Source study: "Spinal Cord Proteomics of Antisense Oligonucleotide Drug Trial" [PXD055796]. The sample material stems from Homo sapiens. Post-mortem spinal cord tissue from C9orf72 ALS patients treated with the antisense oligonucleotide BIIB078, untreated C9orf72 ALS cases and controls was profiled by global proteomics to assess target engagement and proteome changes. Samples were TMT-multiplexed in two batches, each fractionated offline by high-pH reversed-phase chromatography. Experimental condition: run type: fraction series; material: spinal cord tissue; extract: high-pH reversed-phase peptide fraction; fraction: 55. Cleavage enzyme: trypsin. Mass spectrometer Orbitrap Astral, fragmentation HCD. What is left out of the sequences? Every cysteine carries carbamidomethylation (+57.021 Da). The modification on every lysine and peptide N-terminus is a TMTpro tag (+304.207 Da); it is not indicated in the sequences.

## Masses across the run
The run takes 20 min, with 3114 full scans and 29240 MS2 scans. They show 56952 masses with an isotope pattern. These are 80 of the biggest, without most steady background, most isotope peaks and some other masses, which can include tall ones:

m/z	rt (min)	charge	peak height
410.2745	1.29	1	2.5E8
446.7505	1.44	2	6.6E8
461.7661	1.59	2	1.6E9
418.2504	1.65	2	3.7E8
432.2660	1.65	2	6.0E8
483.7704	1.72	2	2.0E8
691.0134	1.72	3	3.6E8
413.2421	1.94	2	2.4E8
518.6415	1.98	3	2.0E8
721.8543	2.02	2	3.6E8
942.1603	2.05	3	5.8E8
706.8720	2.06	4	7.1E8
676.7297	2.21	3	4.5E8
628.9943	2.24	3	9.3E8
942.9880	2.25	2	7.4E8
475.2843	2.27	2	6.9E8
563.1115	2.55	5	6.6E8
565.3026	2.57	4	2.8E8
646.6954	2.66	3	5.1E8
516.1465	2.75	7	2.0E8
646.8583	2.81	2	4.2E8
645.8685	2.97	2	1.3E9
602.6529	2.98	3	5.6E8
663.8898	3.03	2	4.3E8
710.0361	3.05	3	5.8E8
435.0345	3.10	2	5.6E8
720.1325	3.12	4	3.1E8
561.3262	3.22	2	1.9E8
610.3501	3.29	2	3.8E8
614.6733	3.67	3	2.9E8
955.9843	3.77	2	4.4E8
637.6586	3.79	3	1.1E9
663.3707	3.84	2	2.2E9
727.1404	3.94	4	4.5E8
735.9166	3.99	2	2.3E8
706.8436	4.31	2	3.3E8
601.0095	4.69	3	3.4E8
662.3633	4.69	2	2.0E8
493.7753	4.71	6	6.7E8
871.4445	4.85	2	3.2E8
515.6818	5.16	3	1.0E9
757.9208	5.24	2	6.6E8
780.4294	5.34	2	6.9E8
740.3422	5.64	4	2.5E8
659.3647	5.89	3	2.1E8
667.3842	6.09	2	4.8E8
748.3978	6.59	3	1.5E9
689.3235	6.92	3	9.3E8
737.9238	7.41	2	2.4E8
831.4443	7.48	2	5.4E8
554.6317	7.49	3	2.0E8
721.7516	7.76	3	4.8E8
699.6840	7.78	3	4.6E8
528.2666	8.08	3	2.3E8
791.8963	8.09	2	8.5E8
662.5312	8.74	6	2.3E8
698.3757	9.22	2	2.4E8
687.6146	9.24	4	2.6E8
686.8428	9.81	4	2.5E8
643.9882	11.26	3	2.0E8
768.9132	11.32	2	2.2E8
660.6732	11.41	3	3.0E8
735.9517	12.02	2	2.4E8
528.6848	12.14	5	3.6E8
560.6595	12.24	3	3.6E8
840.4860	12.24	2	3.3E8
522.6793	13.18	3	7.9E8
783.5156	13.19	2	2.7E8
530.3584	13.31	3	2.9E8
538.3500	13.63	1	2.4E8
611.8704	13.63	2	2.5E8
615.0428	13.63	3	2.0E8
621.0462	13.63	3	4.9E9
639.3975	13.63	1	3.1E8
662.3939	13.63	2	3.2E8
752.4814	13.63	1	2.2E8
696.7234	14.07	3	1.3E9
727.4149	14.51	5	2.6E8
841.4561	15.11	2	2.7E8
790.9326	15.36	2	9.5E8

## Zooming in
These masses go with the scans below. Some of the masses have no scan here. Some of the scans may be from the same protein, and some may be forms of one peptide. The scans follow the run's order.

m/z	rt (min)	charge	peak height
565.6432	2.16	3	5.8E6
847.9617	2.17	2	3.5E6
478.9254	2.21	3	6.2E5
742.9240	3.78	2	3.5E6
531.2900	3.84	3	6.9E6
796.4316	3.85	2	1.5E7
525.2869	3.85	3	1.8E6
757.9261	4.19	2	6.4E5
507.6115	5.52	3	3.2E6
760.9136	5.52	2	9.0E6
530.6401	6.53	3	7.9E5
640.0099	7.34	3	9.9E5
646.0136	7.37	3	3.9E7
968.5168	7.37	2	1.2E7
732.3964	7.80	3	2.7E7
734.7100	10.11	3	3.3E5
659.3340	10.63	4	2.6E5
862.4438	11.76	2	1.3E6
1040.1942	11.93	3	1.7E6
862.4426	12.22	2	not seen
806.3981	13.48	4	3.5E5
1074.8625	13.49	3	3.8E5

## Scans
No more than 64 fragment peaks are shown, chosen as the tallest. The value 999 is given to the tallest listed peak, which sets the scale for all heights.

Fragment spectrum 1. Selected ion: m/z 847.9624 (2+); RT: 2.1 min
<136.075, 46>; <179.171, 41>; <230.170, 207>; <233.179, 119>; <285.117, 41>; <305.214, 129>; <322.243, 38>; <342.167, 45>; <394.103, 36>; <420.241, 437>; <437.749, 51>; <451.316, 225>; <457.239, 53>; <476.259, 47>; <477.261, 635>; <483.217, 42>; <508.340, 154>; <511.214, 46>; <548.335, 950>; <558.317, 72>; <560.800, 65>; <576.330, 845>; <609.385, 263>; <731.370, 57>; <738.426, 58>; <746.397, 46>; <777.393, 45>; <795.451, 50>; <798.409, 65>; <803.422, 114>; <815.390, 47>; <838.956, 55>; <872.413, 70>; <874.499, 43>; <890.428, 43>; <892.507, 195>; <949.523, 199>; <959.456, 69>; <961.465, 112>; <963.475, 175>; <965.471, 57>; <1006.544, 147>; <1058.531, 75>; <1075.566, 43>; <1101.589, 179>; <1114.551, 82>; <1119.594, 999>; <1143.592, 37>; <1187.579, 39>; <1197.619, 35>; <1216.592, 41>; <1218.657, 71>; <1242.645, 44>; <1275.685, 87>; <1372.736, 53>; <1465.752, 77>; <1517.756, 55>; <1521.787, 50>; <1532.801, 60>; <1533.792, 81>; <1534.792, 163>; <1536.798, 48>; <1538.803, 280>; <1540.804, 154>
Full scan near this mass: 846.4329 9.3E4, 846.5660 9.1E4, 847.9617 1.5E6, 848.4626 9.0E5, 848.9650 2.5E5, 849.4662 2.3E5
Candidate sequences:
- DGVP(ox)GGPGETGK (0.90)
From: Collagen alpha-3(VI) chain (COL6A3, P12111)
Peak annotations: y1+ +K = 451.316, y2+ +G = 508.340, y3+ +T = 609.385, y4+ +E = 738.426, y5+ +G = 795.451, y6+ +P = 892.507, y7+ +G = 949.523, y8+ +G = 1006.544, y9+ +P(ox) = 1119.594, y10+ +V = 1218.657, y11+ +G = 1275.685, b1+ +D = 420.241, b2+ +G = 477.261, b3+ +V = 576.330, b5+ +P(ox)G = 746.397, b6+ +G = 803.422, b10+ = 1187.579, y6-H2O+ = 874.499, y6-H2O++ = 437.749, y9-H2O+ = 1101.589, b3-H2O+ = 558.317, a3+ = 548.335, parent-H2O++ = 838.956, int(P(ox)GGPGE) = 511.214, whole tag = 305.214

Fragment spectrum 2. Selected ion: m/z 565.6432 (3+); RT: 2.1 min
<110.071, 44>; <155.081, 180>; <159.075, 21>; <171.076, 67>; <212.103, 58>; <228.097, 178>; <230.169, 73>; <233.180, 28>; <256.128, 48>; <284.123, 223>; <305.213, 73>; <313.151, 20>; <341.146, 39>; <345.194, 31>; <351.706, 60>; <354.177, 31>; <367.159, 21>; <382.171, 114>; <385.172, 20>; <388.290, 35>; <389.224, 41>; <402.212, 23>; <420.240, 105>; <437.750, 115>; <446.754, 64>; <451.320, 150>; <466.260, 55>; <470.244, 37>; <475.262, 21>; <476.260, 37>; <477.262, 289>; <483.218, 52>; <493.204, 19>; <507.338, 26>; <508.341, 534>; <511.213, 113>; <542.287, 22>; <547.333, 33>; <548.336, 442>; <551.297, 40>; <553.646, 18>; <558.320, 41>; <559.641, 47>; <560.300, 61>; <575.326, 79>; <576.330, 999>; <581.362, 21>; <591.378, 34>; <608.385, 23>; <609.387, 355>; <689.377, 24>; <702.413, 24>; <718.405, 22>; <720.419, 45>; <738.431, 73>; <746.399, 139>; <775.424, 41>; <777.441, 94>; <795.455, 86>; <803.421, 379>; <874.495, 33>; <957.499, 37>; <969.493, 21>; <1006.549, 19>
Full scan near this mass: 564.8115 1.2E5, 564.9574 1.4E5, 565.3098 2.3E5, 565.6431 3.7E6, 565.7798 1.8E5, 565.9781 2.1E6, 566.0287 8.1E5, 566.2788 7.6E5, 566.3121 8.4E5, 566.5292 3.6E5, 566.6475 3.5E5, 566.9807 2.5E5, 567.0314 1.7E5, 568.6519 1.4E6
The same neutral mass as scan 1, at another charge and at about the same time. The peaks in common include that scan's b5+, b6+, y1+, y2+, y3+, y4+, y5+ and y8+.
Candidate sequences:
- DGVP(ox)GGPGETGK (0.90)
From: Collagen alpha-3(VI) chain (COL6A3, P12111)
Peak annotations: y1+ +K = 451.320, y2+ +G = 508.341, y3+ +T = 609.387, y4+ +E = 738.431, y5+ +G = 795.455, y6++ +P = 446.754, y7++ +G = 475.262, y8+ +G = 1006.549, y9++ +P(ox) = 560.300, b1+ +D = 420.240, b2+ +G = 477.262, b3+ +V = 576.330, b4+ +P(ox) = 689.377, b5+ +G = 746.399, b6+ +G = 803.421, b8+ +PG = 957.499, y3-H2O+ = 591.378, y4-H2O+ = 720.419, y5-H2O+ = 777.441, y5-H2O++ = 389.224, y6-H2O+ = 874.495, y6-H2O++ = 437.750, y7-H2O++ = 466.260, y9-H2O++ = 551.297, b3-H2O+ = 558.320, a3+ = 548.336, a5+ = 718.405, a6+ = 775.424, parent-H2O+++ = 559.641, int(GP) = 155.081, int(TG) = 159.075, int(P(ox)G) = 171.076, int(GGP) = 212.103, int(P(ox)GG) = 228.097, int(PGE) = 284.123, int(GPGE) = 341.146, int(P(ox)GGPG) = 382.171, int(PGET) = 385.172, int(P(ox)GGPGE) = 511.213, whole tag = 305.213

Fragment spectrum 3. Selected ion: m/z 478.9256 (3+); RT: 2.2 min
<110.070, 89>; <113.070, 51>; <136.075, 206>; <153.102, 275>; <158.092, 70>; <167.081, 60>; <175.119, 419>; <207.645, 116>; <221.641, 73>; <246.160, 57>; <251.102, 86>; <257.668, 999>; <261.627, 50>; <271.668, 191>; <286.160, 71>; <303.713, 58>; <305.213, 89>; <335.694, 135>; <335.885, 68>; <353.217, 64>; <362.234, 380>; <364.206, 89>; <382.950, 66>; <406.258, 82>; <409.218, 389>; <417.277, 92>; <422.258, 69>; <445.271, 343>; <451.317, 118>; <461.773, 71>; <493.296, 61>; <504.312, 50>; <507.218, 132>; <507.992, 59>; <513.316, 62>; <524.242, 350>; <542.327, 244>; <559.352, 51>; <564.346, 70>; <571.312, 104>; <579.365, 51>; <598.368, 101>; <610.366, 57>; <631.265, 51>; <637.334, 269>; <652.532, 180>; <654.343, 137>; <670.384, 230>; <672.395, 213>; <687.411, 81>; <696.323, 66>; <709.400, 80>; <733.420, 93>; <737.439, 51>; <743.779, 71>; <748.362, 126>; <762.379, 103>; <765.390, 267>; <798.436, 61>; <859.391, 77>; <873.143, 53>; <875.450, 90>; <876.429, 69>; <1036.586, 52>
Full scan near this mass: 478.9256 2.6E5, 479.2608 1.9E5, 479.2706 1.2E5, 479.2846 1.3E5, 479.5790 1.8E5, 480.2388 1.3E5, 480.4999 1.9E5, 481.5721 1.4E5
Candidate sequences:
- GT(-h2o)PQQIDYAR (0.90)
From: Far upstream element-binding protein 1 (FUBP1, Q96AE4)
Peak annotations: y1+ +R = 175.119, y2+ +A = 246.160, y3+ +Y = 409.218, y4+ +D = 524.242, y5+ +I = 637.334, y6+ +Q = 765.390, b1+ +G = 362.234, b2+ +T(-h2o) = 445.271, b3+ +P = 542.327, b4+ +Q = 670.384, b5+ +Q = 798.436, y1-NH3+ = 158.092, y4-NH3+ = 507.218, y6-NH3+ = 748.362, y7-H2O+ = 875.450, y7-NH3+ = 876.429, a2+ = 417.277, Imm-Y = 136.075, whole tag = 305.213

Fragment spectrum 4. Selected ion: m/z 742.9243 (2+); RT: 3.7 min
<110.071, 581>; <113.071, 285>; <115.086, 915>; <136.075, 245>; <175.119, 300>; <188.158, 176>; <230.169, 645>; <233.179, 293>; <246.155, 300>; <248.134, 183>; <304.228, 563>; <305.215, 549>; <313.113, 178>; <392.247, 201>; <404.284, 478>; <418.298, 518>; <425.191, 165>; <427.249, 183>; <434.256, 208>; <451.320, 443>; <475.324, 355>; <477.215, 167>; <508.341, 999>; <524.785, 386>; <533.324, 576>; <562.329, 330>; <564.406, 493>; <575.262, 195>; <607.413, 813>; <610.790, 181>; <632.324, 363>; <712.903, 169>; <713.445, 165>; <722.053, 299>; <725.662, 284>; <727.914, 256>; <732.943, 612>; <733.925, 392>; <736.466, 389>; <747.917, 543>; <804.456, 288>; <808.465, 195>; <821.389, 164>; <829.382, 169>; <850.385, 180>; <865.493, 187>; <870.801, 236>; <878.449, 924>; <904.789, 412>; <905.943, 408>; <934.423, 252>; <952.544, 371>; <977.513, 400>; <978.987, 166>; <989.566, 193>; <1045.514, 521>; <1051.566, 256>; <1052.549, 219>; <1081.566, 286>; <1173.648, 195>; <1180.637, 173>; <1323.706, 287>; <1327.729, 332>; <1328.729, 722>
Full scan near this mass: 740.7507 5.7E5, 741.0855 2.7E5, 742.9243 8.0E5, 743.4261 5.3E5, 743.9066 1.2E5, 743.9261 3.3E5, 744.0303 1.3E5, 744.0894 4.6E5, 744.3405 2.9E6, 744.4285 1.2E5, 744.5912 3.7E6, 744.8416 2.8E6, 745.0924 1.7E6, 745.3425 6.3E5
Candidate sequences:
- IDSEEVGK (0.99)
From: Collagen alpha-3(VI) chain (COL6A3, P12111)
Peak annotations: y1+ +K = 451.320, y2+ +G = 508.341, y3+ +V = 607.413, y4+ +E = 736.466, y5+ +E = 865.493, y6+ +S = 952.544, b1+ +I = 418.298, b2+ +D = 533.324, b5+ +SEE = 878.449, b6+ +V = 977.513, parent-H2O++ = 733.925, whole tag = 305.215

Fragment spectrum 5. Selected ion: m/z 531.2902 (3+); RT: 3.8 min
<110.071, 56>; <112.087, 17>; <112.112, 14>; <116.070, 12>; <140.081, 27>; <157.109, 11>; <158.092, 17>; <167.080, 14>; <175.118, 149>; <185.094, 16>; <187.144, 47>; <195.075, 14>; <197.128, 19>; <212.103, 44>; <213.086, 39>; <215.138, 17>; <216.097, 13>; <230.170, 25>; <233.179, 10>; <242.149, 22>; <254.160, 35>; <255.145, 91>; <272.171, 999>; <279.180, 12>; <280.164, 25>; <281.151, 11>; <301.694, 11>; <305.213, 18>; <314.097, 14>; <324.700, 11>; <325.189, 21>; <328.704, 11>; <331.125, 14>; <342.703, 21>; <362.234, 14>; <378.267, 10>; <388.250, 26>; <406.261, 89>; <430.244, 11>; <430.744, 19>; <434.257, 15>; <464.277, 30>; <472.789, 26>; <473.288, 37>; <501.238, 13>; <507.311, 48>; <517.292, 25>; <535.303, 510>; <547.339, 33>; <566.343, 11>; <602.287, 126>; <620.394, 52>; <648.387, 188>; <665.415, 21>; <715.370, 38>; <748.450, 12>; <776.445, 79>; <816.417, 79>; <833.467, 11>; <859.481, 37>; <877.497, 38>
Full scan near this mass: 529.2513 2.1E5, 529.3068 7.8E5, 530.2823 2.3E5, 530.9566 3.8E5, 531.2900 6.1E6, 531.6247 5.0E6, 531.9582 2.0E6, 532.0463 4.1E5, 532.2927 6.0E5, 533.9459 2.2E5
Candidate sequences:
- TELQTITNDPR (0.99)
From: Collagen alpha-3(VI) chain (COL6A3, P12111)
Peak annotations: y1+ +R = 175.118, y2+ +P = 272.171, y4+ +ND = 501.238, y5+ +T = 602.287, y6+ +I = 715.370, y7+ +T = 816.417, b1+ +T = 406.261, b2+ +E = 535.303, b3+ +L = 648.387, b4+ +Q = 776.445, b5+ +T = 877.497, y1-H2O+ = 157.109, y1-NH3+ = 158.092, y2-H2O+ = 254.160, y2-NH3+ = 255.145, y3-H2O++ = 185.094, b2-H2O+ = 517.292, b5-H2O+ = 859.481, a1+ = 378.267, a2+ = 507.311, a3+ = 620.394, a4+ = 748.450, int(TI-CO) = 187.144, int(TI-H2O) = 197.128, int(DP) = 213.086, int(TI) = 215.138, int(TN) = 216.097, int(LQ) = 242.149, int(TND) = 331.125, Imm-R-NH3 = 112.087, whole tag = 305.213

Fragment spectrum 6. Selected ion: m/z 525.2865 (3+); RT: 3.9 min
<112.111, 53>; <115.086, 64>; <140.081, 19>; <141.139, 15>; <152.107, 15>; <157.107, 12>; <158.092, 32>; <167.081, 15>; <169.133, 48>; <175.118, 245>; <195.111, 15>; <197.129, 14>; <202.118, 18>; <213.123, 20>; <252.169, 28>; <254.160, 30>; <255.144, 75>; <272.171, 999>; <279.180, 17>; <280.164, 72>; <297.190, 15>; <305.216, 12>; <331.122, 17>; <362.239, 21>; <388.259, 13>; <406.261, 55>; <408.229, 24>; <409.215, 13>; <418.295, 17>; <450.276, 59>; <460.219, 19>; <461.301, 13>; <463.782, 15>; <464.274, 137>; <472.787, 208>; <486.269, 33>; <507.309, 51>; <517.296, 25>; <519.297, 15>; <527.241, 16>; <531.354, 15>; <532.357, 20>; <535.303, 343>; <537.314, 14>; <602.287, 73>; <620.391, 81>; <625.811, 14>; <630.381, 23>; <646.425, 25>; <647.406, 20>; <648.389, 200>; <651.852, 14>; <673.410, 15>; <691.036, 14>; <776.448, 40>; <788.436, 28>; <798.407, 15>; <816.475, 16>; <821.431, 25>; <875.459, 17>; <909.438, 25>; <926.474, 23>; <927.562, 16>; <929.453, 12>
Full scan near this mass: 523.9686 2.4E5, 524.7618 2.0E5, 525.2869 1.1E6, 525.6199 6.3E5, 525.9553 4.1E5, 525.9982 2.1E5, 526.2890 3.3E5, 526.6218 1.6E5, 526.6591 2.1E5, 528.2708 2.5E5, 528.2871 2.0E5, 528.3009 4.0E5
Relative to scan 5, this peptide measures about 18.01 Da lighter. The peaks in common include that scan's b1+, b2+, b3+, b4+, y1+, y2+ and y5+. Shifted by that mass: scan 5's y7+ to 798.407.
Candidate sequences:
- TELQT(-h2o)ITNDPR (0.85)
From: Collagen alpha-3(VI) chain (COL6A3, P12111)
Peak annotations: y1+ +R = 175.118, y2+ +P = 272.171, y5+ +TND = 602.287, y7+ +T(-h2o)I = 798.407, y8+ +Q = 926.474, b1+ +T = 406.261, b2+ +E = 535.303, b3+ +L = 648.389, b4+ +Q = 776.448, y1-H2O+ = 157.107, y1-NH3+ = 158.092, y2-H2O+ = 254.160, y2-NH3+ = 255.144, y8-NH3+ = 909.438, b2-H2O+ = 517.296, b3-H2O+ = 630.381, a2+ = 507.309, a3+ = 620.391, int(T(-h2o)I-CO) = 169.133, int(T(-h2o)I) = 197.129, int(TND) = 331.122, whole tag = 305.216

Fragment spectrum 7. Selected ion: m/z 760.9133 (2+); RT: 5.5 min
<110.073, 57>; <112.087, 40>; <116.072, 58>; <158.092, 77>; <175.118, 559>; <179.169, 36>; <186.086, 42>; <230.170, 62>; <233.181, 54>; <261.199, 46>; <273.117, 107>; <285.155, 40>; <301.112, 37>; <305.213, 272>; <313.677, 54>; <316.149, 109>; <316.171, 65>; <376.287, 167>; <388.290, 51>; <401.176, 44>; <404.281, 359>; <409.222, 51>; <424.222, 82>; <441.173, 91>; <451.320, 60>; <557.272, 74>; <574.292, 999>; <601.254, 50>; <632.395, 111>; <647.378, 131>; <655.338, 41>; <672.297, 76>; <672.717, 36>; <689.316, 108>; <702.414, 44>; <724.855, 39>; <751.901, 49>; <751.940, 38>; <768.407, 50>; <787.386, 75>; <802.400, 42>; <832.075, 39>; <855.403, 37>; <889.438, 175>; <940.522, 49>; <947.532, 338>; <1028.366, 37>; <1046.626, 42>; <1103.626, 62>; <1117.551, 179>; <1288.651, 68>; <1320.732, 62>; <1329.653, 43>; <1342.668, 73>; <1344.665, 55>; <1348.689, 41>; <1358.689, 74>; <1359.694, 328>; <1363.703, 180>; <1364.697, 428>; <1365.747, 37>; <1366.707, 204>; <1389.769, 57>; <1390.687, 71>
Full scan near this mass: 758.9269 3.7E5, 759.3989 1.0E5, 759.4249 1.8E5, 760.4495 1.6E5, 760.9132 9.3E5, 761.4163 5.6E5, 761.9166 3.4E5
Candidate sequences:
- VVESLDVGQDR (0.99)
From: Collagen alpha-3(VI) chain (COL6A3, P12111)
Peak annotations: y1+ +R = 175.118, y5+ = 574.292, y6+ +D = 689.316, y7+ +L = 802.400, y8+ +S = 889.438, y10+ +VE = 1117.551, b1+ +V = 404.281, b3+ +VE = 632.395, b6+ +SLD = 947.532, b8+ +VG = 1103.626, y1-NH3+ = 158.092, y2-NH3+ = 273.117, y3-NH3+ = 401.176, y5-NH3+ = 557.272, y6-NH3+ = 672.297, a1+ = 376.287, parent-H2O++ = 751.901, int(GQ) = 186.086, int(VGQ) = 285.155, int(GQD) = 301.112, int(VES) = 316.149, Imm-R-NH3 = 112.087, whole tag = 305.213

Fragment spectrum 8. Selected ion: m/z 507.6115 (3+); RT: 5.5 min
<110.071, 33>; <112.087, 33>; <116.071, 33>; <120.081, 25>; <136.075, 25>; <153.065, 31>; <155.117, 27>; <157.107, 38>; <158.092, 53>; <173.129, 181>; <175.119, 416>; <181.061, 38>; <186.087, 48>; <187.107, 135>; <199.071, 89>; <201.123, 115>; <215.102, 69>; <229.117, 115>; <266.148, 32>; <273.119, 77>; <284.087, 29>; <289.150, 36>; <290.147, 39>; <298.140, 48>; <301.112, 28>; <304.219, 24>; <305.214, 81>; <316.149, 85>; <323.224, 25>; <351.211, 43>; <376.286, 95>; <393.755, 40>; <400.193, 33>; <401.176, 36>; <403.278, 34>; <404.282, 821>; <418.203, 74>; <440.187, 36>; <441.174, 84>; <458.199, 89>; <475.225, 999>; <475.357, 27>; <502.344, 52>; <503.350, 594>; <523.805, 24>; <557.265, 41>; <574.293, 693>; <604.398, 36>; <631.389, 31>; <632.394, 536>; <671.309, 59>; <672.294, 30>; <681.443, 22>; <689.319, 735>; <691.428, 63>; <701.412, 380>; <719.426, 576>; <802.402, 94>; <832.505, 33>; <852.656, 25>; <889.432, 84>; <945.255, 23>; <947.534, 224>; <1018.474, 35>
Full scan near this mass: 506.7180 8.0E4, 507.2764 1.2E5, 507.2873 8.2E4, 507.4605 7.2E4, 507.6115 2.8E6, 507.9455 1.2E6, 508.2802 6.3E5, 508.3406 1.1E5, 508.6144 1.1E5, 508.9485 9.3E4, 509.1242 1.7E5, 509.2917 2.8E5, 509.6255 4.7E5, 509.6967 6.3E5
The same neutral mass as scan 7, at another charge and at about the same time. Shared peaks include that scan's b1+, b3+, b6+, y1+, y5+, y6+, y7+ and y8+.
Candidate sequences:
- VVESLDVGQDR (0.99)
From: Collagen alpha-3(VI) chain (COL6A3, P12111)
Peak annotations: y1+ +R = 175.119, y2+ +D = 290.147, y3+ +Q = 418.203, y4+ +G = 475.225, y5+ +V = 574.293, y6+ +D = 689.319, y7+ +L = 802.402, y8+ +S = 889.432, y9+ +E = 1018.474, b1+ +V = 404.282, b2+ +V = 503.350, b3+ +E = 632.394, b4+ +S = 719.426, b5+ +L = 832.505, b6+ +D = 947.534, y1-H2O+ = 157.107, y1-NH3+ = 158.092, y2-NH3+ = 273.119, y3-H2O+ = 400.193, y3-NH3+ = 401.176, y4-NH3+ = 458.199, y5-NH3+ = 557.265, y6-H2O+ = 671.309, y6-NH3+ = 672.294, b4-H2O+ = 701.412, a1+ = 376.286, a2+ = 475.357, a3+ = 604.398, a4+ = 691.428, int(SL-CO) = 173.129, int(GQ) = 186.087, int(DV-CO) = 187.107, int(SL) = 201.123, int(DV) = 215.102, int(VE) = 229.117, int(VES-H2O) = 298.140, int(GQD) = 301.112, int(VES) = 316.149, Imm-R-NH3 = 112.087, whole tag = 305.214

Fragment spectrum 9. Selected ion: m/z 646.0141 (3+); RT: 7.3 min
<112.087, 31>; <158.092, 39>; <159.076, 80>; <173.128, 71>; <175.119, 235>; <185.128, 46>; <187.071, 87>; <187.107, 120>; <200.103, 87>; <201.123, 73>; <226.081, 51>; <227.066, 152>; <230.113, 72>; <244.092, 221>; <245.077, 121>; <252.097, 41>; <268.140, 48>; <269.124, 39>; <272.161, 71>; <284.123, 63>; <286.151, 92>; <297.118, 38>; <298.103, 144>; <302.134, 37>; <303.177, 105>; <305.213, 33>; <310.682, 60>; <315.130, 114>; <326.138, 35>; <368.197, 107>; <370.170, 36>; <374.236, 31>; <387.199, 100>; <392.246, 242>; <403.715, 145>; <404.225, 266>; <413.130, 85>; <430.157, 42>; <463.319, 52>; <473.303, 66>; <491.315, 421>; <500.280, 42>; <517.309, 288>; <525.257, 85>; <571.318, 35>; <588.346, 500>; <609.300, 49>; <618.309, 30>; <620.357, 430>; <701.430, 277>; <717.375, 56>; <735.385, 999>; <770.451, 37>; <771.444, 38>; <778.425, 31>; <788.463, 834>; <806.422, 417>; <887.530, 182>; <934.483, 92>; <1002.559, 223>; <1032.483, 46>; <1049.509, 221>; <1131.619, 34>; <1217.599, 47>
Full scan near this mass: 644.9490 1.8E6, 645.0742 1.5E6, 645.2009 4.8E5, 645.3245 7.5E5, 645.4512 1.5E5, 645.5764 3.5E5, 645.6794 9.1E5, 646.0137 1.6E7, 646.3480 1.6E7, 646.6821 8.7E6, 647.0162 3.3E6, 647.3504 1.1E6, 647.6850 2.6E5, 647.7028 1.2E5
Candidate sequences:
- SVEDAQDVSLALTQR (0.99)
From: Collagen alpha-3(VI) chain (COL6A3, P12111)
Peak annotations: y1+ +R = 175.119, y2+ +Q = 303.177, y3+ +T = 404.225, y4+ +L = 517.309, y5+ +A = 588.346, y6+ +L = 701.430, y7+ +S = 788.463, y8+ +V = 887.530, y9+ +D = 1002.559, b1+ +S = 392.246, b2+ +V = 491.315, b3+ +E = 620.357, b4+ +D = 735.385, b5+ +A = 806.422, b6+ +Q = 934.483, b7+ +D = 1049.509, y1-NH3+ = 158.092, y2-NH3+ = 286.151, y3-NH3+ = 387.199, y4-NH3+ = 500.280, y5-NH3+ = 571.318, y7-H2O+ = 770.451, b2-H2O+ = 473.303, b4-H2O+ = 717.375, b7-NH3+ = 1032.483, b9-H2O+ = 1217.599, a2+ = 463.319, a5+ = 778.425, int(DA-CO) = 159.076, int(SL-CO) = 173.128, int(LA) = 185.128, int(DA) = 187.071, int(VS) = 187.107, int(AQ) = 200.103, int(SL) = 201.123, int(ED-H2O) = 227.066, int(TQ) = 230.113, int(QD) = 244.092, int(ED) = 245.077, int(SLA) = 272.161, int(DVS-H2O) = 284.123, int(DVS) = 302.134, int(DAQ) = 315.130, int(DAQD) = 430.157, Imm-R-NH3 = 112.087, whole tag = 305.213

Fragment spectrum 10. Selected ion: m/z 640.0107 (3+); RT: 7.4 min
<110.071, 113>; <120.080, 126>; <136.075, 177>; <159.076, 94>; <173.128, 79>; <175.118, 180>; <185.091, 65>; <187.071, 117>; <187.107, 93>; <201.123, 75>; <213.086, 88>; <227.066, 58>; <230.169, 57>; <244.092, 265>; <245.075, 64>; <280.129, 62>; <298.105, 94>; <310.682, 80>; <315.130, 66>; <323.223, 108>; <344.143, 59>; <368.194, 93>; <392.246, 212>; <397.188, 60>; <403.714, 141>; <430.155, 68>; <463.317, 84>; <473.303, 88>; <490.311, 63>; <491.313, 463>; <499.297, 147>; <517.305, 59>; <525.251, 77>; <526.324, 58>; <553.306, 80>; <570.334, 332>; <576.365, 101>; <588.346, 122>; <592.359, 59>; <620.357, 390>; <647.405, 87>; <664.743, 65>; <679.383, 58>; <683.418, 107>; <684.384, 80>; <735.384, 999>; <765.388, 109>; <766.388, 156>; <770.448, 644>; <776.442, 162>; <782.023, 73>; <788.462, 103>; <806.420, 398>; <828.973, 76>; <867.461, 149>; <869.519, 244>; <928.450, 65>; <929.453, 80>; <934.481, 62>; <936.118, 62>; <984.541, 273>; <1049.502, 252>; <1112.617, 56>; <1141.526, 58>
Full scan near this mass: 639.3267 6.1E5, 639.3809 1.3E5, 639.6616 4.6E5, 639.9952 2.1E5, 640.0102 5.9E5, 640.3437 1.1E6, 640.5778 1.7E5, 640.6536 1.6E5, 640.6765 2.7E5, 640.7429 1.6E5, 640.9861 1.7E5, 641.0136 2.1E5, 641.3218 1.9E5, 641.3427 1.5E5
Candidate sequences: none found

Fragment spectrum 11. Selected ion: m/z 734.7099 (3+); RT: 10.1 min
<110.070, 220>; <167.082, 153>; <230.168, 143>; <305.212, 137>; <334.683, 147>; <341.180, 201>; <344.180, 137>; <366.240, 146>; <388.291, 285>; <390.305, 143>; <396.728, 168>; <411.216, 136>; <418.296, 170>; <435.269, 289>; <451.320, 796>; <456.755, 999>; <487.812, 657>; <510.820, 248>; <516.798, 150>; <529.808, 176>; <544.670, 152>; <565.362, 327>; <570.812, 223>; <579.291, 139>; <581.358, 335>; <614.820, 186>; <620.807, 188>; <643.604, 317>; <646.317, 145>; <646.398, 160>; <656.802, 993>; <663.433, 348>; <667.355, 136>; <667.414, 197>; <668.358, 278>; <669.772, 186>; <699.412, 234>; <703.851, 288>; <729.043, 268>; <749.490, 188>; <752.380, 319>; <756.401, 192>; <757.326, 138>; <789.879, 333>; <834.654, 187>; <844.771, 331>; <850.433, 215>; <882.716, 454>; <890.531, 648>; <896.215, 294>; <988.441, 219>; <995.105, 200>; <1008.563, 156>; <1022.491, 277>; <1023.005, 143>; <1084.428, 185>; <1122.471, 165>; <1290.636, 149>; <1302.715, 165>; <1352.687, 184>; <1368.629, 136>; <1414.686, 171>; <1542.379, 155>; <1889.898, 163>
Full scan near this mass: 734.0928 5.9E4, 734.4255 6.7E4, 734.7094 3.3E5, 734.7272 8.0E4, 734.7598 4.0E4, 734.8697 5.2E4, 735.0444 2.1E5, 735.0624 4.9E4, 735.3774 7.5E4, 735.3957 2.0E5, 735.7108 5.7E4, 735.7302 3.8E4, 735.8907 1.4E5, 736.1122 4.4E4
Candidate sequences:
- LMGDEPDLDPDINK, carrying a sodium ion in place of a proton (+21.982 Da) at an undetermined site (0.40)
From: Ubiquitin carboxyl-terminal hydrolase 9X (USP9X, Q93008) (or a close relative), if the peptide is right
Peak annotations: y1+ +K = 451.320, y2+ +N = 565.362, y5++ +PD(na)I = 456.755, y7++ +LD = 570.812, y9+ +PD = 1352.687, b1+ +L = 418.296, b5+ = 850.433, b9+ = 1290.636, y11-H2O++ = 789.879, a1+ = 390.305, parent-NH3+++ = 729.043, whole tag = 305.212

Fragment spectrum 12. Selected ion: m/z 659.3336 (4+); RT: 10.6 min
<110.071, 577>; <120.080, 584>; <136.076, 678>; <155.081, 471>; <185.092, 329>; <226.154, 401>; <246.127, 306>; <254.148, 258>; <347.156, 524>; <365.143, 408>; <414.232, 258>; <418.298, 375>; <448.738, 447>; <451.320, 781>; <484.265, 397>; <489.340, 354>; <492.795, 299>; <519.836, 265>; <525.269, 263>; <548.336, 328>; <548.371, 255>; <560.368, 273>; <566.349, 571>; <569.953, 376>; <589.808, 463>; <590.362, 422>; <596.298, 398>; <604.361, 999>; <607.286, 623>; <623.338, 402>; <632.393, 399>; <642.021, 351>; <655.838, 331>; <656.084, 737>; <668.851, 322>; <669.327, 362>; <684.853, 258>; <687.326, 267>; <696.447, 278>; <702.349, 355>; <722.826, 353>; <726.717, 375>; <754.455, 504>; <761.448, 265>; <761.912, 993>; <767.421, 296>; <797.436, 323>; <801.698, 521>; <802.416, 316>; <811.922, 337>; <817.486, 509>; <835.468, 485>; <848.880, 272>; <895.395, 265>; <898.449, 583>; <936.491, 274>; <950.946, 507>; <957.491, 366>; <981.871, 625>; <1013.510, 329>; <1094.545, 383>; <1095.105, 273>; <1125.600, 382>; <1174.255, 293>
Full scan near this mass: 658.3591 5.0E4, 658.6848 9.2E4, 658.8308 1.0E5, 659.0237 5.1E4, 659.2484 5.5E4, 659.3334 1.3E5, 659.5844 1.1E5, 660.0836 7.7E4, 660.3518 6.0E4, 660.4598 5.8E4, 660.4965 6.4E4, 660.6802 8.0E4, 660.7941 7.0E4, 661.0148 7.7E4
Candidate sequences:
- IADYEAASAVPGVAAEQPGVSPSGS (0.90)
From: Mitochondrial import inner membrane translocase subunit Tim10 B (TIMM10B, Q9Y5J6)
Peak annotations: y4+ = 347.156, y8+ = 687.326, b1+ +I = 418.298, b2+ +A = 489.340, b3+ +D = 604.361, b4+ +Y = 767.421, y8-H2O+ = 669.327, Imm-Y = 136.076

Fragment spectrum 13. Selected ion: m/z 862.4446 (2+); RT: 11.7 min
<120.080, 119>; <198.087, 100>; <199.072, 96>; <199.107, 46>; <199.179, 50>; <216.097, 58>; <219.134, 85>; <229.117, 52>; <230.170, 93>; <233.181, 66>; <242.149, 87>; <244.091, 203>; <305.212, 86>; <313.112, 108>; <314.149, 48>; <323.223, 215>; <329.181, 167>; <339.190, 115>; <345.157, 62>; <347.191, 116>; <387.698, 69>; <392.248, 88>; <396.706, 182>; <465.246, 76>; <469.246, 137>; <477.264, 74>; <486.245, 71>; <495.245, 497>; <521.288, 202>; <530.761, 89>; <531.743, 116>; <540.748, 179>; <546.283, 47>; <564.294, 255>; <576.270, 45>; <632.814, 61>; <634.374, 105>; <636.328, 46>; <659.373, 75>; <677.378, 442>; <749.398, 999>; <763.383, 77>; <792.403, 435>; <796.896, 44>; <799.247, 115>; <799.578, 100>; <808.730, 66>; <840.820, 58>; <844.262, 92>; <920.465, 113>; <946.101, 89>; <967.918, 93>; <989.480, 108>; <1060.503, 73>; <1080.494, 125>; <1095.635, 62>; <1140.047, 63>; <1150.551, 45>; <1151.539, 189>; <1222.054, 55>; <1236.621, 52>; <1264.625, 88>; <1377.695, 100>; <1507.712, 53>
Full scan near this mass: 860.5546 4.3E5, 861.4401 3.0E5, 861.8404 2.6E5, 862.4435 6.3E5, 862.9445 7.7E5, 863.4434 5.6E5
Candidate sequences:
- GDSIDQCALIQSI (0.99)
From: Collagen alpha-3(VI) chain (COL6A3, P12111)
Peak annotations: y2+ +SI = 219.134, y3+ +Q = 347.191, b2+ +GD = 477.264, b3+ +S = 564.294, b4+ +I = 677.378, b5+ +D = 792.403, b6+ +Q = 920.465, b7+ +C = 1080.494, b8+ +A = 1151.539, b9+ +L = 1264.625, b10+ +I = 1377.695, y3-H2O+ = 329.181, b3-H2O+ = 546.283, b4-H2O+ = 659.373, a9+ = 1236.621, int(CAL) = 345.157, whole tag = 305.212

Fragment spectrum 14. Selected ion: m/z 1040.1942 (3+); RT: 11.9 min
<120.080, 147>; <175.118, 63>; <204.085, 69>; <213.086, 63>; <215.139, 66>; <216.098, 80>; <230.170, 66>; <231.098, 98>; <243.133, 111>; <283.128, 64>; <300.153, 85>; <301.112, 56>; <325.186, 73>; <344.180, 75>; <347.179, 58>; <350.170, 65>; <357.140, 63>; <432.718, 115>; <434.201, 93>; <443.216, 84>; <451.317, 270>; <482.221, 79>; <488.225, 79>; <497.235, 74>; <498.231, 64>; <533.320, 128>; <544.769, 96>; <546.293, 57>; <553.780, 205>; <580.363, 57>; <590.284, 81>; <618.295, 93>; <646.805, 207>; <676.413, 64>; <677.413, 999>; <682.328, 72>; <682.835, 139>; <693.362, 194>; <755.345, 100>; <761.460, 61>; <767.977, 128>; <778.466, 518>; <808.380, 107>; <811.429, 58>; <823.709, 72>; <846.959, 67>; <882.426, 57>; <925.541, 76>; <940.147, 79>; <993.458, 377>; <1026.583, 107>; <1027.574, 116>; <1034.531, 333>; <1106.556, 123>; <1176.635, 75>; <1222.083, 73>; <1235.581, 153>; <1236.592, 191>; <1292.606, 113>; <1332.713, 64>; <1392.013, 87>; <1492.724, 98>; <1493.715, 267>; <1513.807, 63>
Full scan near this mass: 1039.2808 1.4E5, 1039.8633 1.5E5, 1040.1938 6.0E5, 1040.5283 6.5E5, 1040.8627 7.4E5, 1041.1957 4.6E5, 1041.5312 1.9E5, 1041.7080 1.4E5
Candidate sequences:
- DLCDGQLEGAEIGSTEITFTPEK (0.99)
From: RNA 3'-terminal phosphate cyclase (RTCA, O00442)
Peak annotations: y1+ +K = 451.317, y2+ +E = 580.363, y3+ +P = 677.413, y4+ +T = 778.466, y5+ +F = 925.541, y6+ +T = 1026.583, y11+ = 1513.807, b2+ +DL = 533.320, b3+ +C = 693.362, b4+ +D = 808.380, b6+ +GQ = 993.458, b7+ +L = 1106.556, b8+ +E = 1235.581, b9+ +G = 1292.606, parent-NH3+++ = 1034.531, int(TE-H2O) = 213.086, int(IT) = 215.139, int(TE) = 231.098, int(LE) = 243.133, int(LEG) = 300.153, int(DGQ) = 301.112, int(TEI) = 344.180, int(TFT) = 350.170, Imm-F = 120.080, b8+ 13C = 1236.592

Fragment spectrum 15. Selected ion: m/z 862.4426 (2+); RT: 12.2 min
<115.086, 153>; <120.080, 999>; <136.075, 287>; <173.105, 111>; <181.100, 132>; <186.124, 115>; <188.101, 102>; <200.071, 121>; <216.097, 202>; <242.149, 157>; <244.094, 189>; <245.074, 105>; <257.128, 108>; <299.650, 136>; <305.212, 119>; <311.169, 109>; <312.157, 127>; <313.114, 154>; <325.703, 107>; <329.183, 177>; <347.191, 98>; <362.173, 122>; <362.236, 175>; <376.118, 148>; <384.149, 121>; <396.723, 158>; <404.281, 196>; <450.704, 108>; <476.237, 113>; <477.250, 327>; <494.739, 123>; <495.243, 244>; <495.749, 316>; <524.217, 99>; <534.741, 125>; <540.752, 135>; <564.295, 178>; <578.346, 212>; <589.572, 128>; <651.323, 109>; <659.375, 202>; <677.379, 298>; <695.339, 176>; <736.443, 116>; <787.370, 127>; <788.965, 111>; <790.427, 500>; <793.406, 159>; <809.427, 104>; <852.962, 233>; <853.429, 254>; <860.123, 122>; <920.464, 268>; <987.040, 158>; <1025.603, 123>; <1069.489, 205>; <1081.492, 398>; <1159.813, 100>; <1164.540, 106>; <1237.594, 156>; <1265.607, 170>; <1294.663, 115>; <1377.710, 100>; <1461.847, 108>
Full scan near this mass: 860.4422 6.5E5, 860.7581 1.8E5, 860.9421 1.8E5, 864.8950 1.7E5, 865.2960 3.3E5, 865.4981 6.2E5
The same precursor as scan 13 and at about the same time. Recurring here: scan 13's b3+, b4+, b6+, b10+ and y3+.
Candidate sequences:
- GDSIDQCALIQSI (0.60)
From: Collagen alpha-3(VI) chain (COL6A3, P12111), if the peptide is right
Peak annotations: y3+ +QSI = 347.191, b1+ +G = 362.236, b3+ +DS = 564.295, b4+ +I = 677.379, b6+ +DQ = 920.464, b10+ = 1377.710, y3-H2O+ = 329.183, whole tag = 305.212

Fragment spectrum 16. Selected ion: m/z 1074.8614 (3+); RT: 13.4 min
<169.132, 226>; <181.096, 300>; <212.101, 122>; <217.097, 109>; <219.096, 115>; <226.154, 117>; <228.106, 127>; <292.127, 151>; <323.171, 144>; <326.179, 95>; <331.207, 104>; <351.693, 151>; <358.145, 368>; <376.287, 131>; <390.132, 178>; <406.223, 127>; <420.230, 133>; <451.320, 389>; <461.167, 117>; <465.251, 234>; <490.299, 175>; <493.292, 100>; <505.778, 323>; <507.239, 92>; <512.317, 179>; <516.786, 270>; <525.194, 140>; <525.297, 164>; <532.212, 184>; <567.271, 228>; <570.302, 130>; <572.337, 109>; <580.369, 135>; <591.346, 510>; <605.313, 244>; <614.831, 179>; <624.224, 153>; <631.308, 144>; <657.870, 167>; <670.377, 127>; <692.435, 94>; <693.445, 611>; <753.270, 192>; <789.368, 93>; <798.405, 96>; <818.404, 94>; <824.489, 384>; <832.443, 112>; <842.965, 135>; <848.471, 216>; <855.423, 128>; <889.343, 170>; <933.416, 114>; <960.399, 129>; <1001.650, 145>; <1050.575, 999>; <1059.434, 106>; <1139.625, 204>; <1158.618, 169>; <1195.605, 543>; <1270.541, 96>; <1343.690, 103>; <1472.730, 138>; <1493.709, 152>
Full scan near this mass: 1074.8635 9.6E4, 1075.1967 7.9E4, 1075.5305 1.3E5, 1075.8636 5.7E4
Candidate sequences:
- ANTPSGPVEAFDFDEYQPEMLEK (0.90)
From: Collagen alpha-3(VI) chain (COL6A3, P12111)
Peak annotations: y1+ +K = 451.320, y2+ +E = 580.369, y3+ +L = 693.445, y4+ +M = 824.489, y6+ +PE = 1050.575, b2+ +AN = 490.299, b3+ +T = 591.346, b6+ +PSG = 832.443, y6-H2O++ = 516.786, b4-H2O+ = 670.377, b12-H2O+ = 1472.730, int(PEM) = 358.145

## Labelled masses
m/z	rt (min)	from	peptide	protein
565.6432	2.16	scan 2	DGVP(ox)GGPGETGK	COL6A3
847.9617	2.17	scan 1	DGVP(ox)GGPGETGK	COL6A3
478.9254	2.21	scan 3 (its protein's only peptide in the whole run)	GT(-h2o)PQQIDYAR	FUBP1 (rests on one peptide)
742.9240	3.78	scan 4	IDSEEVGK	COL6A3
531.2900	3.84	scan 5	TELQTITNDPR	COL6A3
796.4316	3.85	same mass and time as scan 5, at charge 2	TELQTITNDPR	COL6A3
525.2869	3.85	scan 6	TELQT(-h2o)ITNDPR	COL6A3
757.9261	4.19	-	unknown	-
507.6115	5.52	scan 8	VVESLDVGQDR	COL6A3
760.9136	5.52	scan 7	VVESLDVGQDR	COL6A3
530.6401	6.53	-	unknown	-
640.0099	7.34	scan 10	unknown	-
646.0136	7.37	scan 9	SVEDAQDVSLALTQR	COL6A3
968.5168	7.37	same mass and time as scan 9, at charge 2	SVEDAQDVSLALTQR	COL6A3
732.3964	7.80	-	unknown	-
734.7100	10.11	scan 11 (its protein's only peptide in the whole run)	LMGDEPDLDPDINK, carrying a sodium ion in place of a proton (+21.982 Da) at an undetermined site (only a guess)	USP9X (or a close relative), if the peptide is right (rests on one peptide)
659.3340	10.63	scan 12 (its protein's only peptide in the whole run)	IADYEAASAVPGVAAEQPGVSPSGS	TIMM10B (rests on one peptide)
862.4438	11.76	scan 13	GDSIDQCALIQSI	COL6A3
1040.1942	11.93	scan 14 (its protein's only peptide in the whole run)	DLCDGQLEGAEIGSTEITFTPEK	RTCA (rests on one peptide)
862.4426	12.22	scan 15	GDSIDQCALIQSI (uncertain)	COL6A3, if the peptide is right
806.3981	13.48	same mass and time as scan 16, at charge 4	ANTPSGPVEAFDFDEYQPEMLEK	COL6A3
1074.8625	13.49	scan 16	ANTPSGPVEAFDFDEYQPEMLEK	COL6A3

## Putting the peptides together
- Scans 1, 2, 4, 5, 6, 7, 8, 9, 13 and 16: 7 peptides of Collagen alpha-3(VI) chain (COL6A3, P12111). These scans cover residues 1054-1064, 1581-1591, 1755-1769, 1781-1788, 1891-1913, 2185-2196 and 2371-2383 of its 3177 residues. Scan 15 may belong here too.